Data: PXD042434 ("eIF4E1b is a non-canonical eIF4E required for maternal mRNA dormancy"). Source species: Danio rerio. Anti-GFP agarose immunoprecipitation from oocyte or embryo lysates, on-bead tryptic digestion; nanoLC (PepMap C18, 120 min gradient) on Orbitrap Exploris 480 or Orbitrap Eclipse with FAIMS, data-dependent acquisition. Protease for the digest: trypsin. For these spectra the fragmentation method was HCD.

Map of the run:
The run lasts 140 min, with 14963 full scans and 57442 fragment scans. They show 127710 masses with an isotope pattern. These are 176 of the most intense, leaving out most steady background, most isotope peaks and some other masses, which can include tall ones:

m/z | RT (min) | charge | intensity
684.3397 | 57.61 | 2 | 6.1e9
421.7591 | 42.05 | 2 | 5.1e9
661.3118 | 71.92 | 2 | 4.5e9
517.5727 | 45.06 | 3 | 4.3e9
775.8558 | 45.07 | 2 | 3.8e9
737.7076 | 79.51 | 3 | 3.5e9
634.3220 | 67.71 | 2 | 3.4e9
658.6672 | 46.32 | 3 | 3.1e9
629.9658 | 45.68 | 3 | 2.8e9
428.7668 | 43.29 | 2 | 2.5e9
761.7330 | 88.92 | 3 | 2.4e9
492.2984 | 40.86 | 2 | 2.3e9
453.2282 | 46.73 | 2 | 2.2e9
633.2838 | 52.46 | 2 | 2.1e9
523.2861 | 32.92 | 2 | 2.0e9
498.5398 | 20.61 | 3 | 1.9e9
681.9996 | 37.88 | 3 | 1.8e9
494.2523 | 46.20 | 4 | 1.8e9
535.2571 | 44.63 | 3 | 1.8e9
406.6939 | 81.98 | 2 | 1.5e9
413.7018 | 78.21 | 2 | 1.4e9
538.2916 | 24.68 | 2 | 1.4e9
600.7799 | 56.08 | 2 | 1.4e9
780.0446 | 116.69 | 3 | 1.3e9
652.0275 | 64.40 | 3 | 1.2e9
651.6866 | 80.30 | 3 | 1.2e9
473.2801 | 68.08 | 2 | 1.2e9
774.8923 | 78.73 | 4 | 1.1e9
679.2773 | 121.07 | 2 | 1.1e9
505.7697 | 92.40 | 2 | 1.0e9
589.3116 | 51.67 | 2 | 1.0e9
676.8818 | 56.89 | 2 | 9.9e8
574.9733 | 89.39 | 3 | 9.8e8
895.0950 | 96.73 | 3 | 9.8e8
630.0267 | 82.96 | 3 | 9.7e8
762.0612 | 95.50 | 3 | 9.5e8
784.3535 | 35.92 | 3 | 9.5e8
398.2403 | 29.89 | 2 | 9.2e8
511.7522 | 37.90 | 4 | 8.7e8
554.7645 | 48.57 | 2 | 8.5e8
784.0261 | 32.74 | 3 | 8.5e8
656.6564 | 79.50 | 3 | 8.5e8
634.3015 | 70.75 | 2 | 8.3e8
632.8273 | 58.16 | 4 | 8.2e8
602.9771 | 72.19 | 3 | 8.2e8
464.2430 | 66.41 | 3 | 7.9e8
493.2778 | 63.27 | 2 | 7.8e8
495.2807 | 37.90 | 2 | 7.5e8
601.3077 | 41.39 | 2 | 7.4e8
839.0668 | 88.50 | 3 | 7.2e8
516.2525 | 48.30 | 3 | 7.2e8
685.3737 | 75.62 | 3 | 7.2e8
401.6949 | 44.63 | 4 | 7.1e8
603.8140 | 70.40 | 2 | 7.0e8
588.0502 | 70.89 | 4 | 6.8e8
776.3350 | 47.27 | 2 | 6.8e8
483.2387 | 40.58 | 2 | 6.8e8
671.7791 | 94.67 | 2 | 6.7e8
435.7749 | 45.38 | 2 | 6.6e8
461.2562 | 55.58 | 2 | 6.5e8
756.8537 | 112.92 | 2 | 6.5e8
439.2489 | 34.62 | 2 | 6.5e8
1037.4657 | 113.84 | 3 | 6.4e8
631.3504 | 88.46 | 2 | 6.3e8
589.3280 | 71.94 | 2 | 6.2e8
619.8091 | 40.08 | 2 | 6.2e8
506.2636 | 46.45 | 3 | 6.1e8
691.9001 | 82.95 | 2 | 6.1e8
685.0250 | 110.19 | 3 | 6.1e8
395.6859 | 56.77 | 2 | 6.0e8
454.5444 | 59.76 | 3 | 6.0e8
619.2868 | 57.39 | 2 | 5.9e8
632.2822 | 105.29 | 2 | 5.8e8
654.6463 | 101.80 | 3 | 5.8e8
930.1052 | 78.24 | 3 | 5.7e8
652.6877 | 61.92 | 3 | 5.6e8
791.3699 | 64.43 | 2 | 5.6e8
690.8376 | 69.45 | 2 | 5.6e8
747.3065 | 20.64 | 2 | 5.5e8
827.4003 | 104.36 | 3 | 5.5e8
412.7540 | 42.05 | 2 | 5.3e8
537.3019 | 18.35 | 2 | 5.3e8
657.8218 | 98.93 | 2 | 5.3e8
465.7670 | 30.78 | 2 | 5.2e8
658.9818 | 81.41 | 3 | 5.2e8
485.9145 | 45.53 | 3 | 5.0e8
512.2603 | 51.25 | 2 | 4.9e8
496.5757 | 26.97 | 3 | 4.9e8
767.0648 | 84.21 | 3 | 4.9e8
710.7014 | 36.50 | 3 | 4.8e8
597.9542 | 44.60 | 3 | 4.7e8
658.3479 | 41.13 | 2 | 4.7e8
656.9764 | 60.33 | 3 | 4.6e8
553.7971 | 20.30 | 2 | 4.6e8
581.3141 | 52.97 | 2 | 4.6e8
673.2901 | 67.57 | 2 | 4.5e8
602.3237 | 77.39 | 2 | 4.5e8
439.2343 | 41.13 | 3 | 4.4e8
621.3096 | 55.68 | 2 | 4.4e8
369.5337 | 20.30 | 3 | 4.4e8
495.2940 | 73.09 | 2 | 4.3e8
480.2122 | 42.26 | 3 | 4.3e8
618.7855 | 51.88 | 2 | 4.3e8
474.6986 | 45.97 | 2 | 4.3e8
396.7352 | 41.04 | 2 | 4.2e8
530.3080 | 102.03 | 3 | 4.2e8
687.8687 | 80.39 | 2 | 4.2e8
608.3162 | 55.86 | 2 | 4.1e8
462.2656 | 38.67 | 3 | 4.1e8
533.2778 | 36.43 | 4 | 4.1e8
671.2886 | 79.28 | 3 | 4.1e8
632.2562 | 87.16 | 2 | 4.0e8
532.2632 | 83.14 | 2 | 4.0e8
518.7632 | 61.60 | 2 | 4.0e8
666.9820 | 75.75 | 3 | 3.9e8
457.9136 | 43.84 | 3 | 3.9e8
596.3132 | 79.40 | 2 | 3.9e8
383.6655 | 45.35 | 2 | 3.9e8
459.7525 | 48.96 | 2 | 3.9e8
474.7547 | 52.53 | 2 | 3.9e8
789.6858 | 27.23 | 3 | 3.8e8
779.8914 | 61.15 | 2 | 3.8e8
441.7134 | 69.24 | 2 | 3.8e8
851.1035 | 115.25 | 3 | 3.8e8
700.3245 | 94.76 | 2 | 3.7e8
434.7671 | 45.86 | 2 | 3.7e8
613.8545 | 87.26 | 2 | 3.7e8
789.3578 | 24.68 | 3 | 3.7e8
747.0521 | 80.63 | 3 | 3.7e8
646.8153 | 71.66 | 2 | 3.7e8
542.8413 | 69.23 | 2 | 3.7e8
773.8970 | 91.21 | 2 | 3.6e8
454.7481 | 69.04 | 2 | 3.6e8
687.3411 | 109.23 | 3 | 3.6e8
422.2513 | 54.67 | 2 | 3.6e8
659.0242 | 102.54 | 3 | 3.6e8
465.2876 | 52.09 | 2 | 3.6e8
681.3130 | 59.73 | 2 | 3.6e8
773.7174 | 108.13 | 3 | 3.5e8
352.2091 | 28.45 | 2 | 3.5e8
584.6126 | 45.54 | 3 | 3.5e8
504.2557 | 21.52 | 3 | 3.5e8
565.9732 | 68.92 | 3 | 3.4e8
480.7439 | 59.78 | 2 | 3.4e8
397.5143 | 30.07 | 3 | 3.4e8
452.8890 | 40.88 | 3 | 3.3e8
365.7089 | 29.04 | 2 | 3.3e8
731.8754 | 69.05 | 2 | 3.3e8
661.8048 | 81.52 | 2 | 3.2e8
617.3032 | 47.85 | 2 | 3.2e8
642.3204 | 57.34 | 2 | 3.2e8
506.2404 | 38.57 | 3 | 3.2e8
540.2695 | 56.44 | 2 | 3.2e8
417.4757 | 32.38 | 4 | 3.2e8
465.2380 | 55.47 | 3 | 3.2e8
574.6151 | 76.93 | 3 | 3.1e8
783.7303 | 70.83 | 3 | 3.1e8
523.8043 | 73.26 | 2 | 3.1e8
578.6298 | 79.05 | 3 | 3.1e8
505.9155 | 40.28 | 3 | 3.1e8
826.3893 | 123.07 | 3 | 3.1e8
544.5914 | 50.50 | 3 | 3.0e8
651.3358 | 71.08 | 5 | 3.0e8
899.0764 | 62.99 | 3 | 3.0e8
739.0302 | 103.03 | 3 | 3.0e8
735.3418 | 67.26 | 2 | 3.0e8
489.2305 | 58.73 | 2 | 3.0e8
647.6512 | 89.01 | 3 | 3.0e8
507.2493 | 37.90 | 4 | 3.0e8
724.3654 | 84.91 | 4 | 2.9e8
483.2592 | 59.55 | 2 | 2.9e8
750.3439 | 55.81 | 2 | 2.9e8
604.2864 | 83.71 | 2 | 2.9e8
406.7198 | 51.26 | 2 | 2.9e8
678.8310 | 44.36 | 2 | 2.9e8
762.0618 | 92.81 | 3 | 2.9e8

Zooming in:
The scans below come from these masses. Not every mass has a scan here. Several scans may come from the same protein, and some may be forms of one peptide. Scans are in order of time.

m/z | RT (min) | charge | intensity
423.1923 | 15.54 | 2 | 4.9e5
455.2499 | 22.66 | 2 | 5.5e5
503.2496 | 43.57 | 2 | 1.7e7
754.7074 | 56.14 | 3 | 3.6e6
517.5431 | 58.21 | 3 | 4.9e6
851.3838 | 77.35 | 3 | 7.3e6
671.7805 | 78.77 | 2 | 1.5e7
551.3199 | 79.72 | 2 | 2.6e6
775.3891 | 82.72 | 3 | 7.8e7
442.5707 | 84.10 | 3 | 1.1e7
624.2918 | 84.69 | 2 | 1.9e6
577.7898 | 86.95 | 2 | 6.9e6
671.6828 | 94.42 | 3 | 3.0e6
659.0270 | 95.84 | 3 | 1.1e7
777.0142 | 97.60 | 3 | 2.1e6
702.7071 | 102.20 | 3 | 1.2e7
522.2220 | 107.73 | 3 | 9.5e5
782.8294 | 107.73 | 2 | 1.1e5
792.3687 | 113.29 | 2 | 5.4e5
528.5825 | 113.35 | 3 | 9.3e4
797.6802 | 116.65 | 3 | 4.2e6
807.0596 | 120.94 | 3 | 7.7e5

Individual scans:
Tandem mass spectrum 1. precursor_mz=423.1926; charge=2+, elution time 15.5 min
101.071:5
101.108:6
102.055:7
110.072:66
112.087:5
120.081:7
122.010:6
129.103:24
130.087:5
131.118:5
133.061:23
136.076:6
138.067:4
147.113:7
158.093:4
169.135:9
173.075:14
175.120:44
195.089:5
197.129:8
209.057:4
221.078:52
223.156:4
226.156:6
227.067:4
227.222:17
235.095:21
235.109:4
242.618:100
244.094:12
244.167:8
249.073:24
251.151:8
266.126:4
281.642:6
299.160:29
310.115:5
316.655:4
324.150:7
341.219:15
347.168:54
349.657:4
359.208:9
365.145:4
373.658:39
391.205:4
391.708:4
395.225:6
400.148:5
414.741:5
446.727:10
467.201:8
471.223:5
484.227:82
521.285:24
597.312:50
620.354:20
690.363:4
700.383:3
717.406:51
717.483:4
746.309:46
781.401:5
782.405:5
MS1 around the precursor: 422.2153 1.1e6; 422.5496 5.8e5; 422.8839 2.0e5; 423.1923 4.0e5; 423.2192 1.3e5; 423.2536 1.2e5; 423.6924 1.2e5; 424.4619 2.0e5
ID: VC[+45.9877]LHGDR
Confidence in the match: 85%
Source protein: ATP-dependent RNA helicase (ddx1, F1R2L8)
Annotated peaks: 110.072 -> immonium H, 112.087 -> immonium R-NH3, 158.093 -> y1-NH3, 175.120 -> y1, 195.089 -> internal HG, 221.078 -> a2, 223.156 -> internal LH-CO, 242.618 -> y4(2+), 249.073 -> b2, 251.151 -> internal LH, 299.160 -> y5(2+), 310.115 -> internal HGD, 347.168 -> y3, 365.145 -> y6-NH3(2+), 373.658 -> y6(2+), 400.148 -> internal C[+45.9877]LH, 467.201 -> y4-NH3, 484.227 -> y4, 597.312 -> y5, 746.309 -> y6

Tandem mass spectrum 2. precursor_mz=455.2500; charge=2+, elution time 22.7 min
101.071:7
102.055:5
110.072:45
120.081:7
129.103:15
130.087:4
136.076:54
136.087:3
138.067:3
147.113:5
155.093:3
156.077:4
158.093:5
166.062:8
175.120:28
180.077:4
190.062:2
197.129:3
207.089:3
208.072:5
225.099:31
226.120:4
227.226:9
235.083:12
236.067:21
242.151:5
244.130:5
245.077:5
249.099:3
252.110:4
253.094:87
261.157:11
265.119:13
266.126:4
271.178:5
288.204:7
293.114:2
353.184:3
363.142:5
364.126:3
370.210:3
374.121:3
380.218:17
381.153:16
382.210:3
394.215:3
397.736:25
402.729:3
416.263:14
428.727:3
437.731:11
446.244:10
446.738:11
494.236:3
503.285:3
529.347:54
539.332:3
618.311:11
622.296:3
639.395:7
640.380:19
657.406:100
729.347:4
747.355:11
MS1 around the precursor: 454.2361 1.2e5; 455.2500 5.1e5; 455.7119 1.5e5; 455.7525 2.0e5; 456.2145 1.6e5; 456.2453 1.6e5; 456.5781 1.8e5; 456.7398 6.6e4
ID: DHQLQIR
Confidence in the match: 99%
Source protein: GDP-Man:Man(3)GlcNAc(2)-PP-Dol alpha-1,2-mannosyltransferase (alg11, Q7ZW24)
Annotated peaks: 101.071 -> immonium Q, 110.072 -> immonium H, 158.093 -> y1-NH3, 175.120 -> y1, 225.099 -> a2, 235.083 -> b2-H2O, 242.151 -> internal QL, 253.094 -> b2, 266.126 -> internal HQ, 271.178 -> y2-NH3, 288.204 -> y2, 363.142 -> b3-H2O, 364.126 -> b3-NH3, 370.210 -> internal QLQ, 381.153 -> b3, 397.736 -> y6(2+), 416.263 -> y3, 446.244 -> parent-H2O(2+), 446.738 -> parent-NH3(2+), 494.236 -> b4, 529.347 -> y4, 622.296 -> b5, 640.380 -> y5-NH3, 657.406 -> y5

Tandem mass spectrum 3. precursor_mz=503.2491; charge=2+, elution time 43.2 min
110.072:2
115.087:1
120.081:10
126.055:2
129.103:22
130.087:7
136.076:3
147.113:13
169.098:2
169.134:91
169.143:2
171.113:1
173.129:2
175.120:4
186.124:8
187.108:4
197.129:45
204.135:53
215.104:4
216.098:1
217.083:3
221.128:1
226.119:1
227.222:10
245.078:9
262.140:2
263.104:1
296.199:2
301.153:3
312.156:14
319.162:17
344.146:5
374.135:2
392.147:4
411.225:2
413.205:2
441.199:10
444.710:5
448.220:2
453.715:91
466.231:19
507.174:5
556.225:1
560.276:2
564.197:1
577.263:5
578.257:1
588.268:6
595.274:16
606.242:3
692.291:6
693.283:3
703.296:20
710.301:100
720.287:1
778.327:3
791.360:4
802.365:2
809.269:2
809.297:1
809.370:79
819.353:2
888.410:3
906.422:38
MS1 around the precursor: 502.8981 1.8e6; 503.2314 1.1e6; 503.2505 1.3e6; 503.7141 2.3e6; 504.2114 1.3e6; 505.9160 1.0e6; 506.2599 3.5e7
ID: VPVDEFDGK
Confidence in the match: 99%
Source protein: ATP-dependent RNA helicase (ddx1, F1R2L8)
Annotated peaks: 120.081 -> immonium F, 129.103 -> y1-H2O, 130.087 -> y1-NH3, 147.113 -> y1, 169.134 -> a2, 186.124 -> y2-H2O, 187.108 -> y2-NH3, 197.129 -> b2, 204.135 -> y2, 215.104 -> internal VD, 217.083 -> internal DE-CO, 245.078 -> internal DE, 263.104 -> internal FD, 296.199 -> b3, 301.153 -> y3-H2O, 312.156 -> internal PVD, 319.162 -> y3, 344.146 -> internal VDE, 374.135 -> internal DEF-H2O, 392.147 -> internal DEF, 411.225 -> b4, 441.199 -> internal PVDE, 444.710 -> y8-H2O(2+), 448.220 -> y4-H2O, 453.715 -> y8(2+), 466.231 -> y4, 507.174 -> internal DEFD, 577.263 -> y5-H2O, 588.268 -> internal PVDEF, 595.274 -> y5, 692.291 -> y6-H2O, 703.296 -> internal PVDEFD, 710.301 -> y6, 791.360 -> y7-H2O, 802.365 -> b7, 809.370 -> y7, 888.410 -> y8-H2O, 906.422 -> y8

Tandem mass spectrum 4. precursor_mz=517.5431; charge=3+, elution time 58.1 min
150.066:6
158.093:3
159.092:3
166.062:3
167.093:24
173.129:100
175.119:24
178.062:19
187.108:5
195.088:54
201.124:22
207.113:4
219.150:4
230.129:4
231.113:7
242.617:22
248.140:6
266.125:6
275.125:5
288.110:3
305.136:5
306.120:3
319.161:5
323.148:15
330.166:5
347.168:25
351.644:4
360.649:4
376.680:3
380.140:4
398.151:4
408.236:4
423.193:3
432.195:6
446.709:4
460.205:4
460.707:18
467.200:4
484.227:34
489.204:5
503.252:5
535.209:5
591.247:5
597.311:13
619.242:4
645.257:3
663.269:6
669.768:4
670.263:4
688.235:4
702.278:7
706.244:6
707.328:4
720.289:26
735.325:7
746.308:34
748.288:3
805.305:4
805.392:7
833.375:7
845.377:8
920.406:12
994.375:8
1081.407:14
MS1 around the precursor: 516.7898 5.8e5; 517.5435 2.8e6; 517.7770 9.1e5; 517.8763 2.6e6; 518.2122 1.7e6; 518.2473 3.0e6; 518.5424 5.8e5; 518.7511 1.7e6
Against scan 1, the neutral mass is about 705.24 Da heavier. Shared peaks include that scan's y1, y3, y4, y4(2+), y5 and y6.
ID: GHQFSC[+45.9877]VC[+45.9877]LHGDR
Confidence in the match: 90%
Source protein: ATP-dependent RNA helicase (ddx1, F1R2L8)
Annotated peaks: 158.093 -> y1-NH3, 167.093 -> a2, 175.119 -> y1, 195.088 -> b2, 242.617 -> y4(2+), 266.125 -> internal HQ, 305.136 -> b3-H2O, 306.120 -> b3-NH3, 323.148 -> b3, 347.168 -> y3, 423.193 -> y7(2+), 467.200 -> y4-NH3, 484.227 -> y4, 597.311 -> y5, 669.768 -> y11-H2O(2+), 670.263 -> y11-NH3(2+), 688.235 -> b6-H2O, 706.244 -> b6, 746.308 -> y6, 845.377 -> y7, 994.375 -> y8, 1081.407 -> y9

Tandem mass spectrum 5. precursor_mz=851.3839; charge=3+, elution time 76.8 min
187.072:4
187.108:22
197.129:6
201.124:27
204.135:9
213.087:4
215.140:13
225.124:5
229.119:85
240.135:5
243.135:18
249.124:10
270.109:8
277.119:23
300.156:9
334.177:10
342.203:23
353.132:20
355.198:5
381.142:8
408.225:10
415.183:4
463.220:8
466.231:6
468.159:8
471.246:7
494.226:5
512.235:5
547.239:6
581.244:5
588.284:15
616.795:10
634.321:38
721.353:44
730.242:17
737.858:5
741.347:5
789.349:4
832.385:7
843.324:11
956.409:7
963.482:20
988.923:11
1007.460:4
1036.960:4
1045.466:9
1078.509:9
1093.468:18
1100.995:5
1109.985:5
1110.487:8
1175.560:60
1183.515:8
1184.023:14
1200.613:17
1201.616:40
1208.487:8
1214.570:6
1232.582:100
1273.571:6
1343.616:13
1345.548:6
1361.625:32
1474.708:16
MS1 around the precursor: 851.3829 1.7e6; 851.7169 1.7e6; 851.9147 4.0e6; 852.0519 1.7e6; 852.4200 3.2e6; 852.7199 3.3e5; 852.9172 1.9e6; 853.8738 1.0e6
ID: unknown

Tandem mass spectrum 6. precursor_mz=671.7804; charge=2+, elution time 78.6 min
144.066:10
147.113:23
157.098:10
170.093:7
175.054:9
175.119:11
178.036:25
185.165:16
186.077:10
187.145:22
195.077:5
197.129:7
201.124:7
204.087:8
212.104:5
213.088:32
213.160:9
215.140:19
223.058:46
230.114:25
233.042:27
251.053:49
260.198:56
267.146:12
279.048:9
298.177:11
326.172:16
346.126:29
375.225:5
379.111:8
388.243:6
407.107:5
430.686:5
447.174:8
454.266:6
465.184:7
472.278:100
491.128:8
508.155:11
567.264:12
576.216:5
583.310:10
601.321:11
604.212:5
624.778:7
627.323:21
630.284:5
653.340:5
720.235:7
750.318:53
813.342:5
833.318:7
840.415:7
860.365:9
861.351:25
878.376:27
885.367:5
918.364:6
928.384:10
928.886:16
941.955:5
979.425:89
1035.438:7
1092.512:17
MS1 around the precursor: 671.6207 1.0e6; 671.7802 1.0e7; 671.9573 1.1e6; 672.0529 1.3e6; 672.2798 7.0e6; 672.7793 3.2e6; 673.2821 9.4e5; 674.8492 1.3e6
ID: C[+45.9877]TITQC[+45.9877]EPDIK
Confidence in the match: 90%
Source protein: ATP-dependent RNA helicase (ddx1, F1R2L8)
Annotated peaks: 147.113 -> y1, 187.145 -> internal TI-CO, 197.129 -> internal TI-H2O, 212.104 -> internal TQ-H2O, 213.088 -> internal PD, 215.140 -> internal TI, 223.058 -> a2, 230.114 -> internal TQ, 233.042 -> b2-H2O, 251.053 -> b2, 260.198 -> y2, 279.048 -> internal C[+45.9877]E, 326.172 -> internal PDI, 346.126 -> b3-H2O, 375.225 -> y3, 379.111 -> internal TQC[+45.9877], 407.107 -> internal QC[+45.9877]E, 430.686 -> y7-H2O(2+), 447.174 -> b4-H2O, 454.266 -> y4-H2O, 465.184 -> b4, 472.278 -> y4, 491.128 -> internal C[+45.9877]EPD, 508.155 -> internal TQC[+45.9877]E, 576.216 -> b5-NH3, 583.310 -> y5-H2O, 601.321 -> y5, 750.318 -> y6, 860.365 -> y7-H2O, 861.351 -> y7-NH3, 878.376 -> y7, 979.425 -> y8, 1092.512 -> y9

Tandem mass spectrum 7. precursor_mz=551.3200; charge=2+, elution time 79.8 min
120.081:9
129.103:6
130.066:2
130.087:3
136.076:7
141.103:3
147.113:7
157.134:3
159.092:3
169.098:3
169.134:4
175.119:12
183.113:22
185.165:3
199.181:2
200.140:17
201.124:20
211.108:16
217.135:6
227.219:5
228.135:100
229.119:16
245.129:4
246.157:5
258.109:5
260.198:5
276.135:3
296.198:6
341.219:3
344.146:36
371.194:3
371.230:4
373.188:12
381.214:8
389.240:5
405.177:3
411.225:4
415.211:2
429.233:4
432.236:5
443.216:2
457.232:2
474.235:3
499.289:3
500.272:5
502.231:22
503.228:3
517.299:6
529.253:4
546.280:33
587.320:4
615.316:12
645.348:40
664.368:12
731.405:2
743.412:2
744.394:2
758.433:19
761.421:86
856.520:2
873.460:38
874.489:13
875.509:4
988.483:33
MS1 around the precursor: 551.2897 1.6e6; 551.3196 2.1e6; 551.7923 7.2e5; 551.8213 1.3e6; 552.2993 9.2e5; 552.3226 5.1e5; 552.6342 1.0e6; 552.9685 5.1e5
ID: LNIPFQELK
Confidence in the match: 99%
Source protein: GDP-Man:Man(3)GlcNAc(2)-PP-Dol alpha-1,2-mannosyltransferase (alg11, Q7ZW24)
Annotated peaks: 120.081 -> immonium F, 129.103 -> y1-H2O, 130.087 -> y1-NH3, 147.113 -> y1, 200.140 -> a2, 211.108 -> b2-NH3, 217.135 -> internal PF-CO, 228.135 -> b2, 245.129 -> internal PF, 258.109 -> internal QE, 260.198 -> y2, 276.135 -> internal FQ, 341.219 -> b3, 371.194 -> internal QEL, 371.230 -> y3-H2O, 373.188 -> internal PFQ, 381.214 -> y6(2+), 389.240 -> y3, 405.177 -> internal FQE, 499.289 -> y4-H2O, 500.272 -> y4-NH3, 502.231 -> internal PFQE, 517.299 -> y4, 615.316 -> internal PFQEL, 664.368 -> y5, 743.412 -> y6-H2O, 744.394 -> y6-NH3, 761.421 -> y6

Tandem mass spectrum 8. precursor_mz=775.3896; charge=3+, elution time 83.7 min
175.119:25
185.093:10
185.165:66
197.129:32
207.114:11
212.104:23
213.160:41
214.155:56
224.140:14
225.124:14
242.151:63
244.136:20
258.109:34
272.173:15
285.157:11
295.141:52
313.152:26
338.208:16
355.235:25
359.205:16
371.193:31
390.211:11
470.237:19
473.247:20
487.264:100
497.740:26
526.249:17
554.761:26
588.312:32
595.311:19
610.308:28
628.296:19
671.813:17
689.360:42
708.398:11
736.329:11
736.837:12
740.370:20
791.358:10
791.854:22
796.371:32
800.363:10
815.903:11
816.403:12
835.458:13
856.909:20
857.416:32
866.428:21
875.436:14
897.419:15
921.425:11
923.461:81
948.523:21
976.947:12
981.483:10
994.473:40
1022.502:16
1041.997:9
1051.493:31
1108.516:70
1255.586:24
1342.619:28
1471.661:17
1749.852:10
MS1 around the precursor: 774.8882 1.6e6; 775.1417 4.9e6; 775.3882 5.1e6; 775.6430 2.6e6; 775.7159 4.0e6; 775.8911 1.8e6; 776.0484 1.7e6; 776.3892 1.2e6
ID: unidentified

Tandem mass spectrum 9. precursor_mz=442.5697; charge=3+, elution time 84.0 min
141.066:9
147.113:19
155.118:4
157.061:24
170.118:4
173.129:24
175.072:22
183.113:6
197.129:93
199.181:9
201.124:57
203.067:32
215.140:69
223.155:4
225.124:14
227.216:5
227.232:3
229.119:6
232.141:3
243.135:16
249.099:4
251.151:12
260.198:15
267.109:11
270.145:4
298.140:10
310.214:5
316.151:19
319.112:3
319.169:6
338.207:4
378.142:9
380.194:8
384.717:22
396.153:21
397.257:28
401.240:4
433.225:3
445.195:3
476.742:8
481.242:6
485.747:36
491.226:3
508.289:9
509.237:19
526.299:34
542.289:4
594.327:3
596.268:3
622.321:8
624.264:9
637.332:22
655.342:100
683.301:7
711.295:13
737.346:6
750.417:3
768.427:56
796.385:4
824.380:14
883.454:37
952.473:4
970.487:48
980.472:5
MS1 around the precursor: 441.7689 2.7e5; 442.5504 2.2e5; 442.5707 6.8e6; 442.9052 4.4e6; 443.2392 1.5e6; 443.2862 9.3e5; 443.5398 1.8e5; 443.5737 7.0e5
ID: ELLSDIEEHLK
Confidence in the match: 99%
Source protein: ATP-dependent RNA helicase (ddx1, F1R2L8)
Annotated peaks: 147.113 -> y1, 173.129 -> internal LS-CO, 175.072 -> internal SD-CO, 183.113 -> internal LS-H2O, 201.124 -> internal LS, 203.067 -> internal SD, 215.140 -> a2, 223.155 -> internal HL-CO, 225.124 -> b2-H2O, 229.119 -> internal DI, 243.135 -> b2, 249.099 -> internal EH-H2O, 251.151 -> internal HL, 260.198 -> y2, 267.109 -> internal EH, 298.140 -> internal LSD-H2O, 316.151 -> internal LSD, 319.169 -> y5-H2O(2+), 338.207 -> b3-H2O, 378.142 -> internal EEH-H2O, 380.194 -> internal EHL, 384.717 -> y6(2+), 396.153 -> internal EEH, 397.257 -> y3, 433.225 -> y7-H2O(2+), 445.195 -> internal SDIE, 476.742 -> y8-H2O(2+), 485.747 -> y8(2+), 508.289 -> y4-H2O, 509.237 -> internal IEEH, 526.299 -> y4, 542.289 -> y9(2+), 637.332 -> y5-H2O, 655.342 -> y5, 750.417 -> y6-H2O, 768.427 -> y6, 883.454 -> y7, 952.473 -> y8-H2O, 970.487 -> y8

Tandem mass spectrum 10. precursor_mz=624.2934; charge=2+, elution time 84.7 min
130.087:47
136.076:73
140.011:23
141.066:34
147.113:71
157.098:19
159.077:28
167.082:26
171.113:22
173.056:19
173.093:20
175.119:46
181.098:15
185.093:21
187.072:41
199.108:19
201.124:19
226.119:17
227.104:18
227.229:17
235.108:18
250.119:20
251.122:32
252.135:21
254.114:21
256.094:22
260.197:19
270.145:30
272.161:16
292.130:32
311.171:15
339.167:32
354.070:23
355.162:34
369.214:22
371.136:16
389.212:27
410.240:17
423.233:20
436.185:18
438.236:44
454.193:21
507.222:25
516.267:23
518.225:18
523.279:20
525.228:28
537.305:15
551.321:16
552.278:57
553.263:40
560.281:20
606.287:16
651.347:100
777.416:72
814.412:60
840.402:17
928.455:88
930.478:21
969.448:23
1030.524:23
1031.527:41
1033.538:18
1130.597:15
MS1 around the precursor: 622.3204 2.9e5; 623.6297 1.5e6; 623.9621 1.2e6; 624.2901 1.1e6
ID: no peptide assigned

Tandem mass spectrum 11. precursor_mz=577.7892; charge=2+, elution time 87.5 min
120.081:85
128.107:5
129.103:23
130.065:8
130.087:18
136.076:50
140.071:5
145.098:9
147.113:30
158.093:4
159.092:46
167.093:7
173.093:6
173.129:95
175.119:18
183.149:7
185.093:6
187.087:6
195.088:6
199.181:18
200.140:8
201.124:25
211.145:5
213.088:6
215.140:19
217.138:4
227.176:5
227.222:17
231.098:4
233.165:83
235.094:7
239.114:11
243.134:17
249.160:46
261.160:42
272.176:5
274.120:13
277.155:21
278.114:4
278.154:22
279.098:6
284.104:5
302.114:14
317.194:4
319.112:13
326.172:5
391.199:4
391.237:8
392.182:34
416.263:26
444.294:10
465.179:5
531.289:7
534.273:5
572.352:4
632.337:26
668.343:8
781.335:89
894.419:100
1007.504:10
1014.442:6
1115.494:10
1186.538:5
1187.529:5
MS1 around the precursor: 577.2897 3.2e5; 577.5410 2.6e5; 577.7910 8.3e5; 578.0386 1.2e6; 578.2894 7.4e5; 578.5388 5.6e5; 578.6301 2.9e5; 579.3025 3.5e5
ID: FLIC[+45.9877]TDVAAR
Confidence in the match: 90%
Source protein: ATP-dependent RNA helicase (ddx1, F1R2L8)
Annotated peaks: 120.081 -> immonium F, 158.093 -> y1-NH3, 175.119 -> y1, 199.181 -> internal LI-CO, 227.176 -> internal LI, 233.165 -> a2, 261.160 -> b2, 317.194 -> y3, 416.263 -> y4, 531.289 -> y5, 632.337 -> y6, 781.335 -> y7, 894.419 -> y8, 1007.504 -> y9

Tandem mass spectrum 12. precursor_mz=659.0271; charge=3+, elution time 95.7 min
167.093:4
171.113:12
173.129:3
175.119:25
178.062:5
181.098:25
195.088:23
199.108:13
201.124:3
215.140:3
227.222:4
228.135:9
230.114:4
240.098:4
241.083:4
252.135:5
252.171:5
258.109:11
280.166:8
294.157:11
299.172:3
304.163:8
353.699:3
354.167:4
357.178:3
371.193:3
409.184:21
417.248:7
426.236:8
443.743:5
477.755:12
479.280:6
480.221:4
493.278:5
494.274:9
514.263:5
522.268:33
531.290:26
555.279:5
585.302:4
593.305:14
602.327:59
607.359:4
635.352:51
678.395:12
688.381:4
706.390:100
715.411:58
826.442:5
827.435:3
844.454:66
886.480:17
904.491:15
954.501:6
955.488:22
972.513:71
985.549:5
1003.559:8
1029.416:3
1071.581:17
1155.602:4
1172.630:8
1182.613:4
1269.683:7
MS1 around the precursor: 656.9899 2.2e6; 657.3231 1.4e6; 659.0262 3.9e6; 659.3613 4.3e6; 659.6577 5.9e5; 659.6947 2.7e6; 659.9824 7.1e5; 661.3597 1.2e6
ID: GHVDILAPTVQELANLER
Confidence in the match: 99%
Source protein: ATP-dependent RNA helicase (ddx1, F1R2L8)
Annotated peaks: 167.093 -> a2, 171.113 -> internal PT-CO, 173.129 -> internal TV-CO, 175.119 -> y1, 181.098 -> internal PT-H2O, 195.088 -> b2, 199.108 -> internal PT, 201.124 -> internal TV, 228.135 -> internal VQ, 230.114 -> internal QE-CO, 240.098 -> internal QE-H2O, 258.109 -> internal QE, 294.157 -> b3, 299.172 -> internal LAN, 304.163 -> y2, 353.699 -> b7(2+), 357.178 -> internal VQE, 371.193 -> internal QEL, 409.184 -> b4, 417.248 -> y3, 426.236 -> internal PTVQ, 443.743 -> b9-H2O(2+), 477.755 -> y8-H2O(2+), 493.278 -> b10-H2O(2+), 494.274 -> a5, 514.263 -> y4-NH3, 522.268 -> b5, 531.290 -> y4, 555.279 -> internal PTVQE, 585.302 -> y5-NH3, 602.327 -> y5, 607.359 -> a6, 635.352 -> b6, 678.395 -> a7, 688.381 -> b7-H2O, 706.390 -> b7, 715.411 -> y6, 826.442 -> y7-H2O, 827.435 -> y7-NH3, 844.454 -> y7, 886.480 -> b9-H2O, 904.491 -> b9, 954.501 -> y8-H2O, 955.488 -> y8-NH3, 972.513 -> y8, 985.549 -> b10-H2O, 1003.559 -> b10, 1071.581 -> y9, 1155.602 -> y10-NH3, 1172.630 -> y10, 1269.683 -> y11

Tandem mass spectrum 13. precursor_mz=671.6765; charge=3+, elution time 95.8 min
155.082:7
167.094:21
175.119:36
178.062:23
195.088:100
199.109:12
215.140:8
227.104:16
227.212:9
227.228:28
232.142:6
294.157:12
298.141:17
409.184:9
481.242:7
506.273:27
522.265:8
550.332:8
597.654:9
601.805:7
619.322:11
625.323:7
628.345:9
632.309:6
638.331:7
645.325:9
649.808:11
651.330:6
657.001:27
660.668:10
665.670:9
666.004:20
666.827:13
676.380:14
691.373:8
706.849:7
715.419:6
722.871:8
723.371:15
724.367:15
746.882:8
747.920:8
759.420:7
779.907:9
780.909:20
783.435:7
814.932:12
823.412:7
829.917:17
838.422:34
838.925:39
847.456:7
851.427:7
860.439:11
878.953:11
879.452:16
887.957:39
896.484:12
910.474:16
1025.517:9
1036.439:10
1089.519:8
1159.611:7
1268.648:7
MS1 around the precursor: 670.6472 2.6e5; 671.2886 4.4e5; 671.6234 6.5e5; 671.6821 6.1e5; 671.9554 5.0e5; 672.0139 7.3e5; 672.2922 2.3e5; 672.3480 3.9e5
ID: GHVDILAPTVQELANLER and a calcium ion in place of two protons (+37.947 Da), position not fixed by the fragments
Confidence in the match: 35%
Source protein: ATP-dependent RNA helicase (ddx1, F1R2L8), if the peptide is right
Annotated peaks: 167.094 -> a2, 175.119 -> y1, 195.088 -> b2, 294.157 -> b3, 409.184 -> b4, 522.265 -> b5, 649.808 -> b12(2+), 665.670 -> parent-H2O(3+), 666.004 -> parent-NH3(3+), 715.419 -> y6, 851.427 -> y15-H2O(2+), 860.439 -> y15(2+)

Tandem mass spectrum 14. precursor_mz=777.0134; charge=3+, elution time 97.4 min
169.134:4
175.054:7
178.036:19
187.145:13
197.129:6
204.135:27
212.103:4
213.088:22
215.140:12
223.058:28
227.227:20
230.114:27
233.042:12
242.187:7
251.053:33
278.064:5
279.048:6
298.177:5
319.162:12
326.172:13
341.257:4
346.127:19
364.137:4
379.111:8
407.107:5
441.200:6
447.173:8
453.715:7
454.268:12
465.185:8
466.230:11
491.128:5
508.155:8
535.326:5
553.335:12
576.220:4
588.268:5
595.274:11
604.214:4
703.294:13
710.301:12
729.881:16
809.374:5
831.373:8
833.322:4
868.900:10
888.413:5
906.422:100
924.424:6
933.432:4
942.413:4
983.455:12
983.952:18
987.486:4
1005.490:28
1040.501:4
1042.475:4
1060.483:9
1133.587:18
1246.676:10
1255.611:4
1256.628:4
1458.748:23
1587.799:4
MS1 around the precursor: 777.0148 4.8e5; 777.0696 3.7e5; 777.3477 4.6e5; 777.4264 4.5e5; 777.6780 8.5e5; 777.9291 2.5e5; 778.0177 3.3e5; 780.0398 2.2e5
Against scan 6, this peptide measures about 986.47 Da heavier. The peaks in common include that scan's b2 and b4. Shifted by that mass: that scan's y1 to 1133.587 (y10 here), y2 to 1246.676 (y11 here), y4 to 1458.748 (y13 here), y5 to 1587.799 (y14 here).
ID: C[+45.9877]TITQC[+45.9877]EPDIKVPVDEFDGK
Confidence in the match: 90%
Source protein: ATP-dependent RNA helicase (ddx1, F1R2L8)
Annotated peaks: 169.134 -> internal VP-CO, 187.145 -> internal TI-CO, 197.129 -> internal VP, 204.135 -> y2, 212.103 -> internal TQ-H2O, 213.088 -> internal PD, 215.140 -> internal TI, 223.058 -> a2, 230.114 -> internal TQ, 233.042 -> b2-H2O, 242.187 -> internal IK, 251.053 -> b2, 278.064 -> internal QC[+45.9877], 279.048 -> internal C[+45.9877]E, 319.162 -> y3, 326.172 -> internal PDI, 341.257 -> internal IKV, 346.127 -> b3-H2O, 364.137 -> b3, 379.111 -> internal TQC[+45.9877], 407.107 -> internal QC[+45.9877]E, 441.200 -> internal PVDE, 447.173 -> b4-H2O, 453.715 -> y8(2+), 454.268 -> internal PDIK, 465.185 -> b4, 466.230 -> y4, 491.128 -> internal C[+45.9877]EPD, 508.155 -> internal TQC[+45.9877]E, 553.335 -> internal PDIKV, 576.220 -> b5-NH3, 588.268 -> internal PVDEF, 595.274 -> y5, 703.294 -> internal PVDEFD, 710.301 -> y6, 729.881 -> y13(2+), 809.374 -> y7, 868.900 -> y15(2+), 888.413 -> y8-H2O, 906.422 -> y8, 924.424 -> y16-NH3(2+), 983.455 -> y17(2+), 983.952 -> y17(2+)+i, 987.486 -> y9-H2O, 1005.490 -> y9, 1133.587 -> y10, 1246.676 -> y11, 1458.748 -> y13, 1587.799 -> y14

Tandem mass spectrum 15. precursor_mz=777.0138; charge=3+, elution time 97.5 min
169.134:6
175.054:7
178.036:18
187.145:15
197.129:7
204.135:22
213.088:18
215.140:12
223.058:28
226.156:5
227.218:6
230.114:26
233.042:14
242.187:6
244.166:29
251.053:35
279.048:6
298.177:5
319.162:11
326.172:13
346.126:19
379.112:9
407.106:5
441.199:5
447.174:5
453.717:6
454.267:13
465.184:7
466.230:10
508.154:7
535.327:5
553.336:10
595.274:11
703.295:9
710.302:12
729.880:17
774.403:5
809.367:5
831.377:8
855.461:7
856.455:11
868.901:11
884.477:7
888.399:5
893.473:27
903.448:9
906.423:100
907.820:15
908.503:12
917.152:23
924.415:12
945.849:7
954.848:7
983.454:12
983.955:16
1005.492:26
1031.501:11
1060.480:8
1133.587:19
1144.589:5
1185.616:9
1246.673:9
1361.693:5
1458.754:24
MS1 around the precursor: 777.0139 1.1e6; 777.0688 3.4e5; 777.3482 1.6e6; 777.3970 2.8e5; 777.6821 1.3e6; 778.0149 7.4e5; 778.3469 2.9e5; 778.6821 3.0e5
Same precursor as scan 14 and at about the same time. Recurring here: scan 14's y8(2+), y9, y10, y11, y13, y13(2+), y15(2+) and y17(2+).
ID: C[+45.9877]TITQC[+45.9877]EPDIKVPVDEFDGK
Confidence in the match: 90%
Source protein: ATP-dependent RNA helicase (ddx1, F1R2L8)
Annotated peaks: 169.134 -> internal VP-CO, 187.145 -> internal TI-CO, 197.129 -> internal VP, 204.135 -> y2, 213.088 -> internal PD, 215.140 -> internal TI, 223.058 -> a2, 230.114 -> internal TQ, 233.042 -> b2-H2O, 242.187 -> internal IK, 251.053 -> b2, 279.048 -> internal C[+45.9877]E, 319.162 -> y3, 326.172 -> internal PDI, 346.126 -> b3-H2O, 379.112 -> internal TQC[+45.9877], 407.106 -> internal QC[+45.9877]E, 441.199 -> internal PVDE, 447.174 -> b4-H2O, 453.717 -> y8(2+), 454.267 -> internal PDIK, 465.184 -> b4, 466.230 -> y4, 508.154 -> internal TQC[+45.9877]E, 553.336 -> internal PDIKV, 595.274 -> y5, 703.295 -> internal PVDEFD, 710.302 -> y6, 729.880 -> y13(2+), 809.367 -> y7, 868.901 -> y15(2+), 906.423 -> y8, 924.415 -> y16-NH3(2+), 983.454 -> y17(2+), 983.955 -> y17(2+)+i, 1005.492 -> y9, 1133.587 -> y10, 1246.673 -> y11, 1361.693 -> y12, 1458.754 -> y13

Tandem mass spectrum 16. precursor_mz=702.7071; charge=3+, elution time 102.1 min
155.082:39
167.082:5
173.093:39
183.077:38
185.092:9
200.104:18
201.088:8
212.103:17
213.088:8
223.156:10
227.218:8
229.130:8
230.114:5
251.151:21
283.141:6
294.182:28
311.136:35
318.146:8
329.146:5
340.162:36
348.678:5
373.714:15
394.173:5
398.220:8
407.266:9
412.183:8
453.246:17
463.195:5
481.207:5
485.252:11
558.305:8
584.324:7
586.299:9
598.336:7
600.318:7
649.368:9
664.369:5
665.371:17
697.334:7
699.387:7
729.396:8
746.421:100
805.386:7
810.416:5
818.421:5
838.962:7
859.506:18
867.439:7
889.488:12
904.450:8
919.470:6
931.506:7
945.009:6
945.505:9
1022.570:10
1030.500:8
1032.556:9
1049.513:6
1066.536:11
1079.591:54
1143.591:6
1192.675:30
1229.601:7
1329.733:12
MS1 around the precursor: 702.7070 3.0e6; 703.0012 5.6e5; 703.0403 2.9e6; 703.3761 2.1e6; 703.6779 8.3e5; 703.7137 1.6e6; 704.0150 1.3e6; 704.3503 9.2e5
ID: EAQTSFLHLGYLPNQLFK
Confidence in the match: 99%
Source protein: ATP-dependent RNA helicase (ddx1, F1R2L8)
Annotated peaks: 173.093 -> a2, 183.077 -> b2-H2O, 200.104 -> internal AQ, 201.088 -> b2, 212.103 -> internal PN, 223.156 -> internal LH-CO, 230.114 -> internal QT, 251.151 -> internal LH, 294.182 -> y2, 311.136 -> b3-H2O, 329.146 -> b3, 340.162 -> internal PNQ, 373.714 -> y6(2+), 398.220 -> internal FLH, 407.266 -> y3, 412.183 -> b4-H2O, 453.246 -> internal LPNQ, 485.252 -> internal SFLH, 600.318 -> internal PNQLF, 649.368 -> y5, 665.371 -> y11(2+), 729.396 -> y6-NH3, 746.421 -> y6, 838.962 -> y14(2+), 859.506 -> y7, 889.488 -> y15(2+), 945.009 -> y16-NH3(2+), 945.505 -> y16-NH3(2+)+i, 1022.570 -> y8, 1066.536 -> b10-H2O, 1079.591 -> y9, 1192.675 -> y10, 1229.601 -> b11-H2O, 1329.733 -> y11

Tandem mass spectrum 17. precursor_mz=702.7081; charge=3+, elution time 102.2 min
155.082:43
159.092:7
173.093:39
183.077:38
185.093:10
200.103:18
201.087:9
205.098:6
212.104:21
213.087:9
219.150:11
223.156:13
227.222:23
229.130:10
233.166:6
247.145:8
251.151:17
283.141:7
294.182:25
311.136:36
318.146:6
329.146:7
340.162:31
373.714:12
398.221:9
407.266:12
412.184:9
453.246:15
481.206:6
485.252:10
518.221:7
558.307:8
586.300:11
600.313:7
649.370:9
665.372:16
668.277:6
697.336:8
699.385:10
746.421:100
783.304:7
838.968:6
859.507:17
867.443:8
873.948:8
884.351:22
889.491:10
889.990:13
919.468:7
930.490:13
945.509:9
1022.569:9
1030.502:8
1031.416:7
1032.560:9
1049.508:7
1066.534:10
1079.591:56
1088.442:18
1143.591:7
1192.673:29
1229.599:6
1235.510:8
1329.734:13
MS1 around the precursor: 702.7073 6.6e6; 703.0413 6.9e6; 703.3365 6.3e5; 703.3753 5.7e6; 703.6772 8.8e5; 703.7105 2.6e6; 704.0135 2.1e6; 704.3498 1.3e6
The same precursor as scan 16 and at about the same time. The peaks in common include that scan's y7, y8, y9, y10, y11, y11(2+), y14(2+) and y15(2+).
ID: EAQTSFLHLGYLPNQLFK
Confidence in the match: 99%
Source protein: ATP-dependent RNA helicase (ddx1, F1R2L8)
Annotated peaks: 173.093 -> a2, 183.077 -> b2-H2O, 200.103 -> internal AQ, 201.087 -> b2, 212.104 -> internal PN, 223.156 -> internal LH-CO, 251.151 -> internal LH, 294.182 -> y2, 311.136 -> b3-H2O, 329.146 -> b3, 340.162 -> internal PNQ, 373.714 -> y6(2+), 398.221 -> internal FLH, 407.266 -> y3, 412.184 -> b4-H2O, 453.246 -> internal LPNQ, 485.252 -> internal SFLH, 600.313 -> internal PNQLF, 649.370 -> y5, 665.372 -> y11(2+), 746.421 -> y6, 838.968 -> y14(2+), 859.507 -> y7, 889.491 -> y15(2+), 889.990 -> y15(2+)+i, 1022.569 -> y8, 1066.534 -> b10-H2O, 1079.591 -> y9, 1192.673 -> y10, 1229.599 -> b11-H2O, 1329.734 -> y11

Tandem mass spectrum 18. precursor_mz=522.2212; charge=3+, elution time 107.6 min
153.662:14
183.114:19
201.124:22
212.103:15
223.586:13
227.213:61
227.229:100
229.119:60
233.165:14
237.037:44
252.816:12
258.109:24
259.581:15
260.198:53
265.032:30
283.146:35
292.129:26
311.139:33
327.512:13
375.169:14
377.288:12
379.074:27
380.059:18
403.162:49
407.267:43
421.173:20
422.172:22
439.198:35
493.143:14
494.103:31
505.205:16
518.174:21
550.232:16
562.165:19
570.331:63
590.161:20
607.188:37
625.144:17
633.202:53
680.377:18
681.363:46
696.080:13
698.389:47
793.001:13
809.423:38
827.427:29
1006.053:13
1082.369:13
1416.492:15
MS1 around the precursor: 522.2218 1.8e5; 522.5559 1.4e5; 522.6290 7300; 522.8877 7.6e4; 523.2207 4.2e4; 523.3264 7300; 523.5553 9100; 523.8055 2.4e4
ID: IDC[+45.9877]DNMEQYFIK
Confidence in the match: 90%
Source protein: ATP-dependent RNA helicase (ddx1, F1R2L8)
Annotated peaks: 201.124 -> a2, 229.119 -> b2, 260.198 -> y2, 379.074 -> internal C[+45.9877]DN, 380.059 -> internal DC[+45.9877]D, 403.162 -> internal EQY-H2O, 407.267 -> y3, 421.173 -> internal EQY, 439.198 -> internal QYF, 493.143 -> b4, 494.103 -> internal DC[+45.9877]DN, 570.331 -> y4, 590.161 -> b5-NH3, 607.188 -> b5, 681.363 -> y5-NH3, 698.389 -> y5, 809.423 -> y6-H2O, 827.427 -> y6

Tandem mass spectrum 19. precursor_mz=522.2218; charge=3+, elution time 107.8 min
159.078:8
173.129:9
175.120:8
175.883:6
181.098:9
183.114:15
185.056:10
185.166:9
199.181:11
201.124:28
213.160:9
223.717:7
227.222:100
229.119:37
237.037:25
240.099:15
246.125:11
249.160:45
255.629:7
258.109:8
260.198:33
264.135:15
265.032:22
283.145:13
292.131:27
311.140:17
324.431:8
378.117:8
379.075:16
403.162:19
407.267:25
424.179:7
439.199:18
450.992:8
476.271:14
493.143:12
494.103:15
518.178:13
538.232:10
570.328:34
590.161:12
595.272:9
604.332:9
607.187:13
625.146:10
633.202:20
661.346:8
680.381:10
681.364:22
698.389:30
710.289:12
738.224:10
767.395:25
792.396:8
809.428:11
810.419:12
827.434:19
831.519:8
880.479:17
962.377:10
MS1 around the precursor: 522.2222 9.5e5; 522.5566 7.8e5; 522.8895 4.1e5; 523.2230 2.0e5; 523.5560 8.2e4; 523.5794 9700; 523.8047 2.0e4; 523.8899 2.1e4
The same precursor as scan 18 and at about the same time. Shared peaks include that scan's b2, b4, b5, y2, y3, y4, y5 and y6.
ID: IDC[+45.9877]DNMEQYFIK
Confidence in the match: 90%
Source protein: ATP-dependent RNA helicase (ddx1, F1R2L8)
Annotated peaks: 201.124 -> a2, 229.119 -> b2, 260.198 -> y2, 378.117 -> b3, 379.075 -> internal C[+45.9877]DN, 407.267 -> y3, 439.199 -> internal QYF, 493.143 -> b4, 494.103 -> internal DC[+45.9877]DN, 570.328 -> y4, 590.161 -> b5-NH3, 607.187 -> b5, 681.364 -> y5-NH3, 698.389 -> y5, 738.224 -> b6, 809.428 -> y6-H2O, 827.434 -> y6

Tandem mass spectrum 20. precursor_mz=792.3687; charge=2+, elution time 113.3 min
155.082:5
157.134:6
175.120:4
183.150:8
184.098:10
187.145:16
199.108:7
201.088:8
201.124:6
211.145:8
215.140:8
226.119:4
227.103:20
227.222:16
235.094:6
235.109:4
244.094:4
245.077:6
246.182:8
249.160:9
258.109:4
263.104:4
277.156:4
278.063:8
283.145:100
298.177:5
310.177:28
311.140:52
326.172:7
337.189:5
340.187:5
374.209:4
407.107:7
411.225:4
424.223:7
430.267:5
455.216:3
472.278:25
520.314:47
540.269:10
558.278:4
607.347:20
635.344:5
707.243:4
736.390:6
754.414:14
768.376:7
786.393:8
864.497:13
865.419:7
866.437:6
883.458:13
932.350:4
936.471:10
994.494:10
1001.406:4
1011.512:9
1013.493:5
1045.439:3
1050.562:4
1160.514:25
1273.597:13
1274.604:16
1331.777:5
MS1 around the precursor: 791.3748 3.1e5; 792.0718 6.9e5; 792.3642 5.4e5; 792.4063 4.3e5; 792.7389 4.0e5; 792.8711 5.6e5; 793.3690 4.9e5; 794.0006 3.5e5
ID: FYLC[+45.9877]QEFSPIYK
Confidence in the match: 90%
Source protein: Uncharacterized protein isoform X1 (LOC137496707, A0AB32U0K1)
Annotated peaks: 183.150 -> internal PI-CO, 211.145 -> internal PI, 235.109 -> internal FS, 249.160 -> internal YL-CO, 258.109 -> internal QE, 277.156 -> internal YL, 278.063 -> internal C[+45.9877]Q, 283.145 -> a2, 298.177 -> internal SPI, 310.177 -> y2, 311.140 -> b2, 374.209 -> internal PIY, 407.107 -> internal C[+45.9877]QE, 424.223 -> b3, 520.314 -> y4, 607.347 -> y5, 754.414 -> y6, 866.437 -> y7-NH3, 883.458 -> y7, 994.494 -> y8-NH3, 1011.512 -> y8, 1160.514 -> y9, 1273.597 -> y10, 1274.604 -> y10+i

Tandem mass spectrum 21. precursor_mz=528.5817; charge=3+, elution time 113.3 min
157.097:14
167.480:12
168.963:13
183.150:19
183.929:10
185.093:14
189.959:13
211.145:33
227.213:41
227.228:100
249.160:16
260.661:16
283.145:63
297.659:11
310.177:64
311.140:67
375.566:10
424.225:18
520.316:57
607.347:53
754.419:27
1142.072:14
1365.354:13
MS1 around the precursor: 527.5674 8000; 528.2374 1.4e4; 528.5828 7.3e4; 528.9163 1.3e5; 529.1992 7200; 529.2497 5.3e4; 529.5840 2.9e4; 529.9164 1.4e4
The same neutral mass as scan 20, in a different charge state and at about the same time. The peaks in common include that scan's b2, b3, y2, y4, y5 and y6.
ID: FYLC[+45.9877]QEFSPIYK
Confidence in the match: 90%
Source protein: Uncharacterized protein isoform X1 (LOC137496707, A0AB32U0K1)
Annotated peaks: 157.097 -> internal SP-CO, 183.150 -> internal PI-CO, 185.093 -> internal SP, 211.145 -> internal PI, 260.661 -> y4(2+), 283.145 -> a2, 310.177 -> y2, 311.140 -> b2, 424.225 -> b3, 520.316 -> y4, 607.347 -> y5, 754.419 -> y6

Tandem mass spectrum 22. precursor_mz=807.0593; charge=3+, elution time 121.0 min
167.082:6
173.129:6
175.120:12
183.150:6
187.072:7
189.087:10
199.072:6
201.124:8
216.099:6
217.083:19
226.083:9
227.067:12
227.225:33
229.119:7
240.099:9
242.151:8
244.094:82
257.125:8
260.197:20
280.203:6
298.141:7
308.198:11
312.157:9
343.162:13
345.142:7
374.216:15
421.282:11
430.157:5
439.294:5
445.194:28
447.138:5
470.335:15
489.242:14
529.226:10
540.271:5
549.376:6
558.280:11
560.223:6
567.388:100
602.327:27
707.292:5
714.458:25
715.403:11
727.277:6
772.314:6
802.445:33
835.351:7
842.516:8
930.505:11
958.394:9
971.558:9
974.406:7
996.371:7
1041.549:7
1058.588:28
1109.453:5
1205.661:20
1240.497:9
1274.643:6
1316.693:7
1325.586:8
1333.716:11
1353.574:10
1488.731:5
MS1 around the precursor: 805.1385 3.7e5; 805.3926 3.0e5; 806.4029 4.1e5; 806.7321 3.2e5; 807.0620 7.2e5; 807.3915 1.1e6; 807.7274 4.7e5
ID: DQVGEENWQQFSEQFPPILK
Confidence in the match: 99%
Source protein: Transportin-2 (tnpo2b, A0A8M9PNK8)
Annotated peaks: 187.072 -> internal GE, 189.087 -> internal SE-CO, 199.072 -> internal SE-H2O, 216.099 -> a2, 217.083 -> internal SE, 226.083 -> b2-H2O, 227.067 -> b2-NH3, 244.094 -> b2, 257.125 -> internal QQ, 260.197 -> y2, 308.198 -> internal PPI, 343.162 -> b3, 345.142 -> internal SEQ, 421.282 -> internal PPIL, 430.157 -> internal GEEN, 470.335 -> y4, 529.226 -> b5, 567.388 -> y5, 714.458 -> y6, 772.314 -> b7, 842.516 -> y7, 958.394 -> b8, 971.558 -> y8, 1058.588 -> y9, 1205.661 -> y10, 1316.693 -> y11-NH3, 1333.716 -> y11

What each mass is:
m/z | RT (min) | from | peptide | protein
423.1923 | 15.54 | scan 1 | VC[+45.9877]LHGDR | ddx1
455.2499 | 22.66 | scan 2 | DHQLQIR | alg11
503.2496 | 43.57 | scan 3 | VPVDEFDGK | ddx1
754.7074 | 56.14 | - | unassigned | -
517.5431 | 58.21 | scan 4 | GHQFSC[+45.9877]VC[+45.9877]LHGDR | ddx1
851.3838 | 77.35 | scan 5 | unassigned | -
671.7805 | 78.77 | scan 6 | C[+45.9877]TITQC[+45.9877]EPDIK | ddx1
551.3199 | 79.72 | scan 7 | LNIPFQELK | alg11
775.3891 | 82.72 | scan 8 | unassigned | -
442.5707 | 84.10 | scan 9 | ELLSDIEEHLK | ddx1
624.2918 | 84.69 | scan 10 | unassigned | -
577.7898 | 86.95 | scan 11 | FLIC[+45.9877]TDVAAR | ddx1
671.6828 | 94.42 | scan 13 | GHVDILAPTVQELANLER with a calcium ion in place of two protons (+37.947 Da); the site is not settled (only a guess) | ddx1, if the peptide is right
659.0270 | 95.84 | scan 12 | GHVDILAPTVQELANLER | ddx1
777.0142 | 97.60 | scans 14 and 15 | C[+45.9877]TITQC[+45.9877]EPDIKVPVDEFDGK | ddx1
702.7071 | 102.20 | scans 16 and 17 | EAQTSFLHLGYLPNQLFK | ddx1
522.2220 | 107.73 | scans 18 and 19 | IDC[+45.9877]DNMEQYFIK | ddx1
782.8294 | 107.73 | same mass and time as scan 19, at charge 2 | IDC[+45.9877]DNMEQYFIK | ddx1
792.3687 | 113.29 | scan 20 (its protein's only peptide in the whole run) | FYLC[+45.9877]QEFSPIYK | Uncharacterized protein isoform X1 (A0AB32U0K1) (rests on one peptide)
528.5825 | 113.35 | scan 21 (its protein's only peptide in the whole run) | FYLC[+45.9877]QEFSPIYK | Uncharacterized protein isoform X1 (A0AB32U0K1) (rests on one peptide)
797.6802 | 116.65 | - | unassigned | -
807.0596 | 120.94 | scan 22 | DQVGEENWQQFSEQFPPILK | tnpo2b

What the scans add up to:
- Scans 1, 3, 4, 6, 9, 11, 12, 14, 15, 16, 17, 18 and 19: 10 peptides of ATP-dependent RNA helicase (ddx1, F1R2L8). These scans cover residues 517-528, 537-549, 568-577, 657-687 and 703-738 of its 740 residues. Scan 13 may belong here too.
- Scans 2 and 7: 2 peptides of GDP-Man:Man(3)GlcNAc(2)-PP-Dol alpha-1,2-mannosyltransferase (alg11, Q7ZW24). These scans cover residues 316-322 and 378-386 of its 500 residues.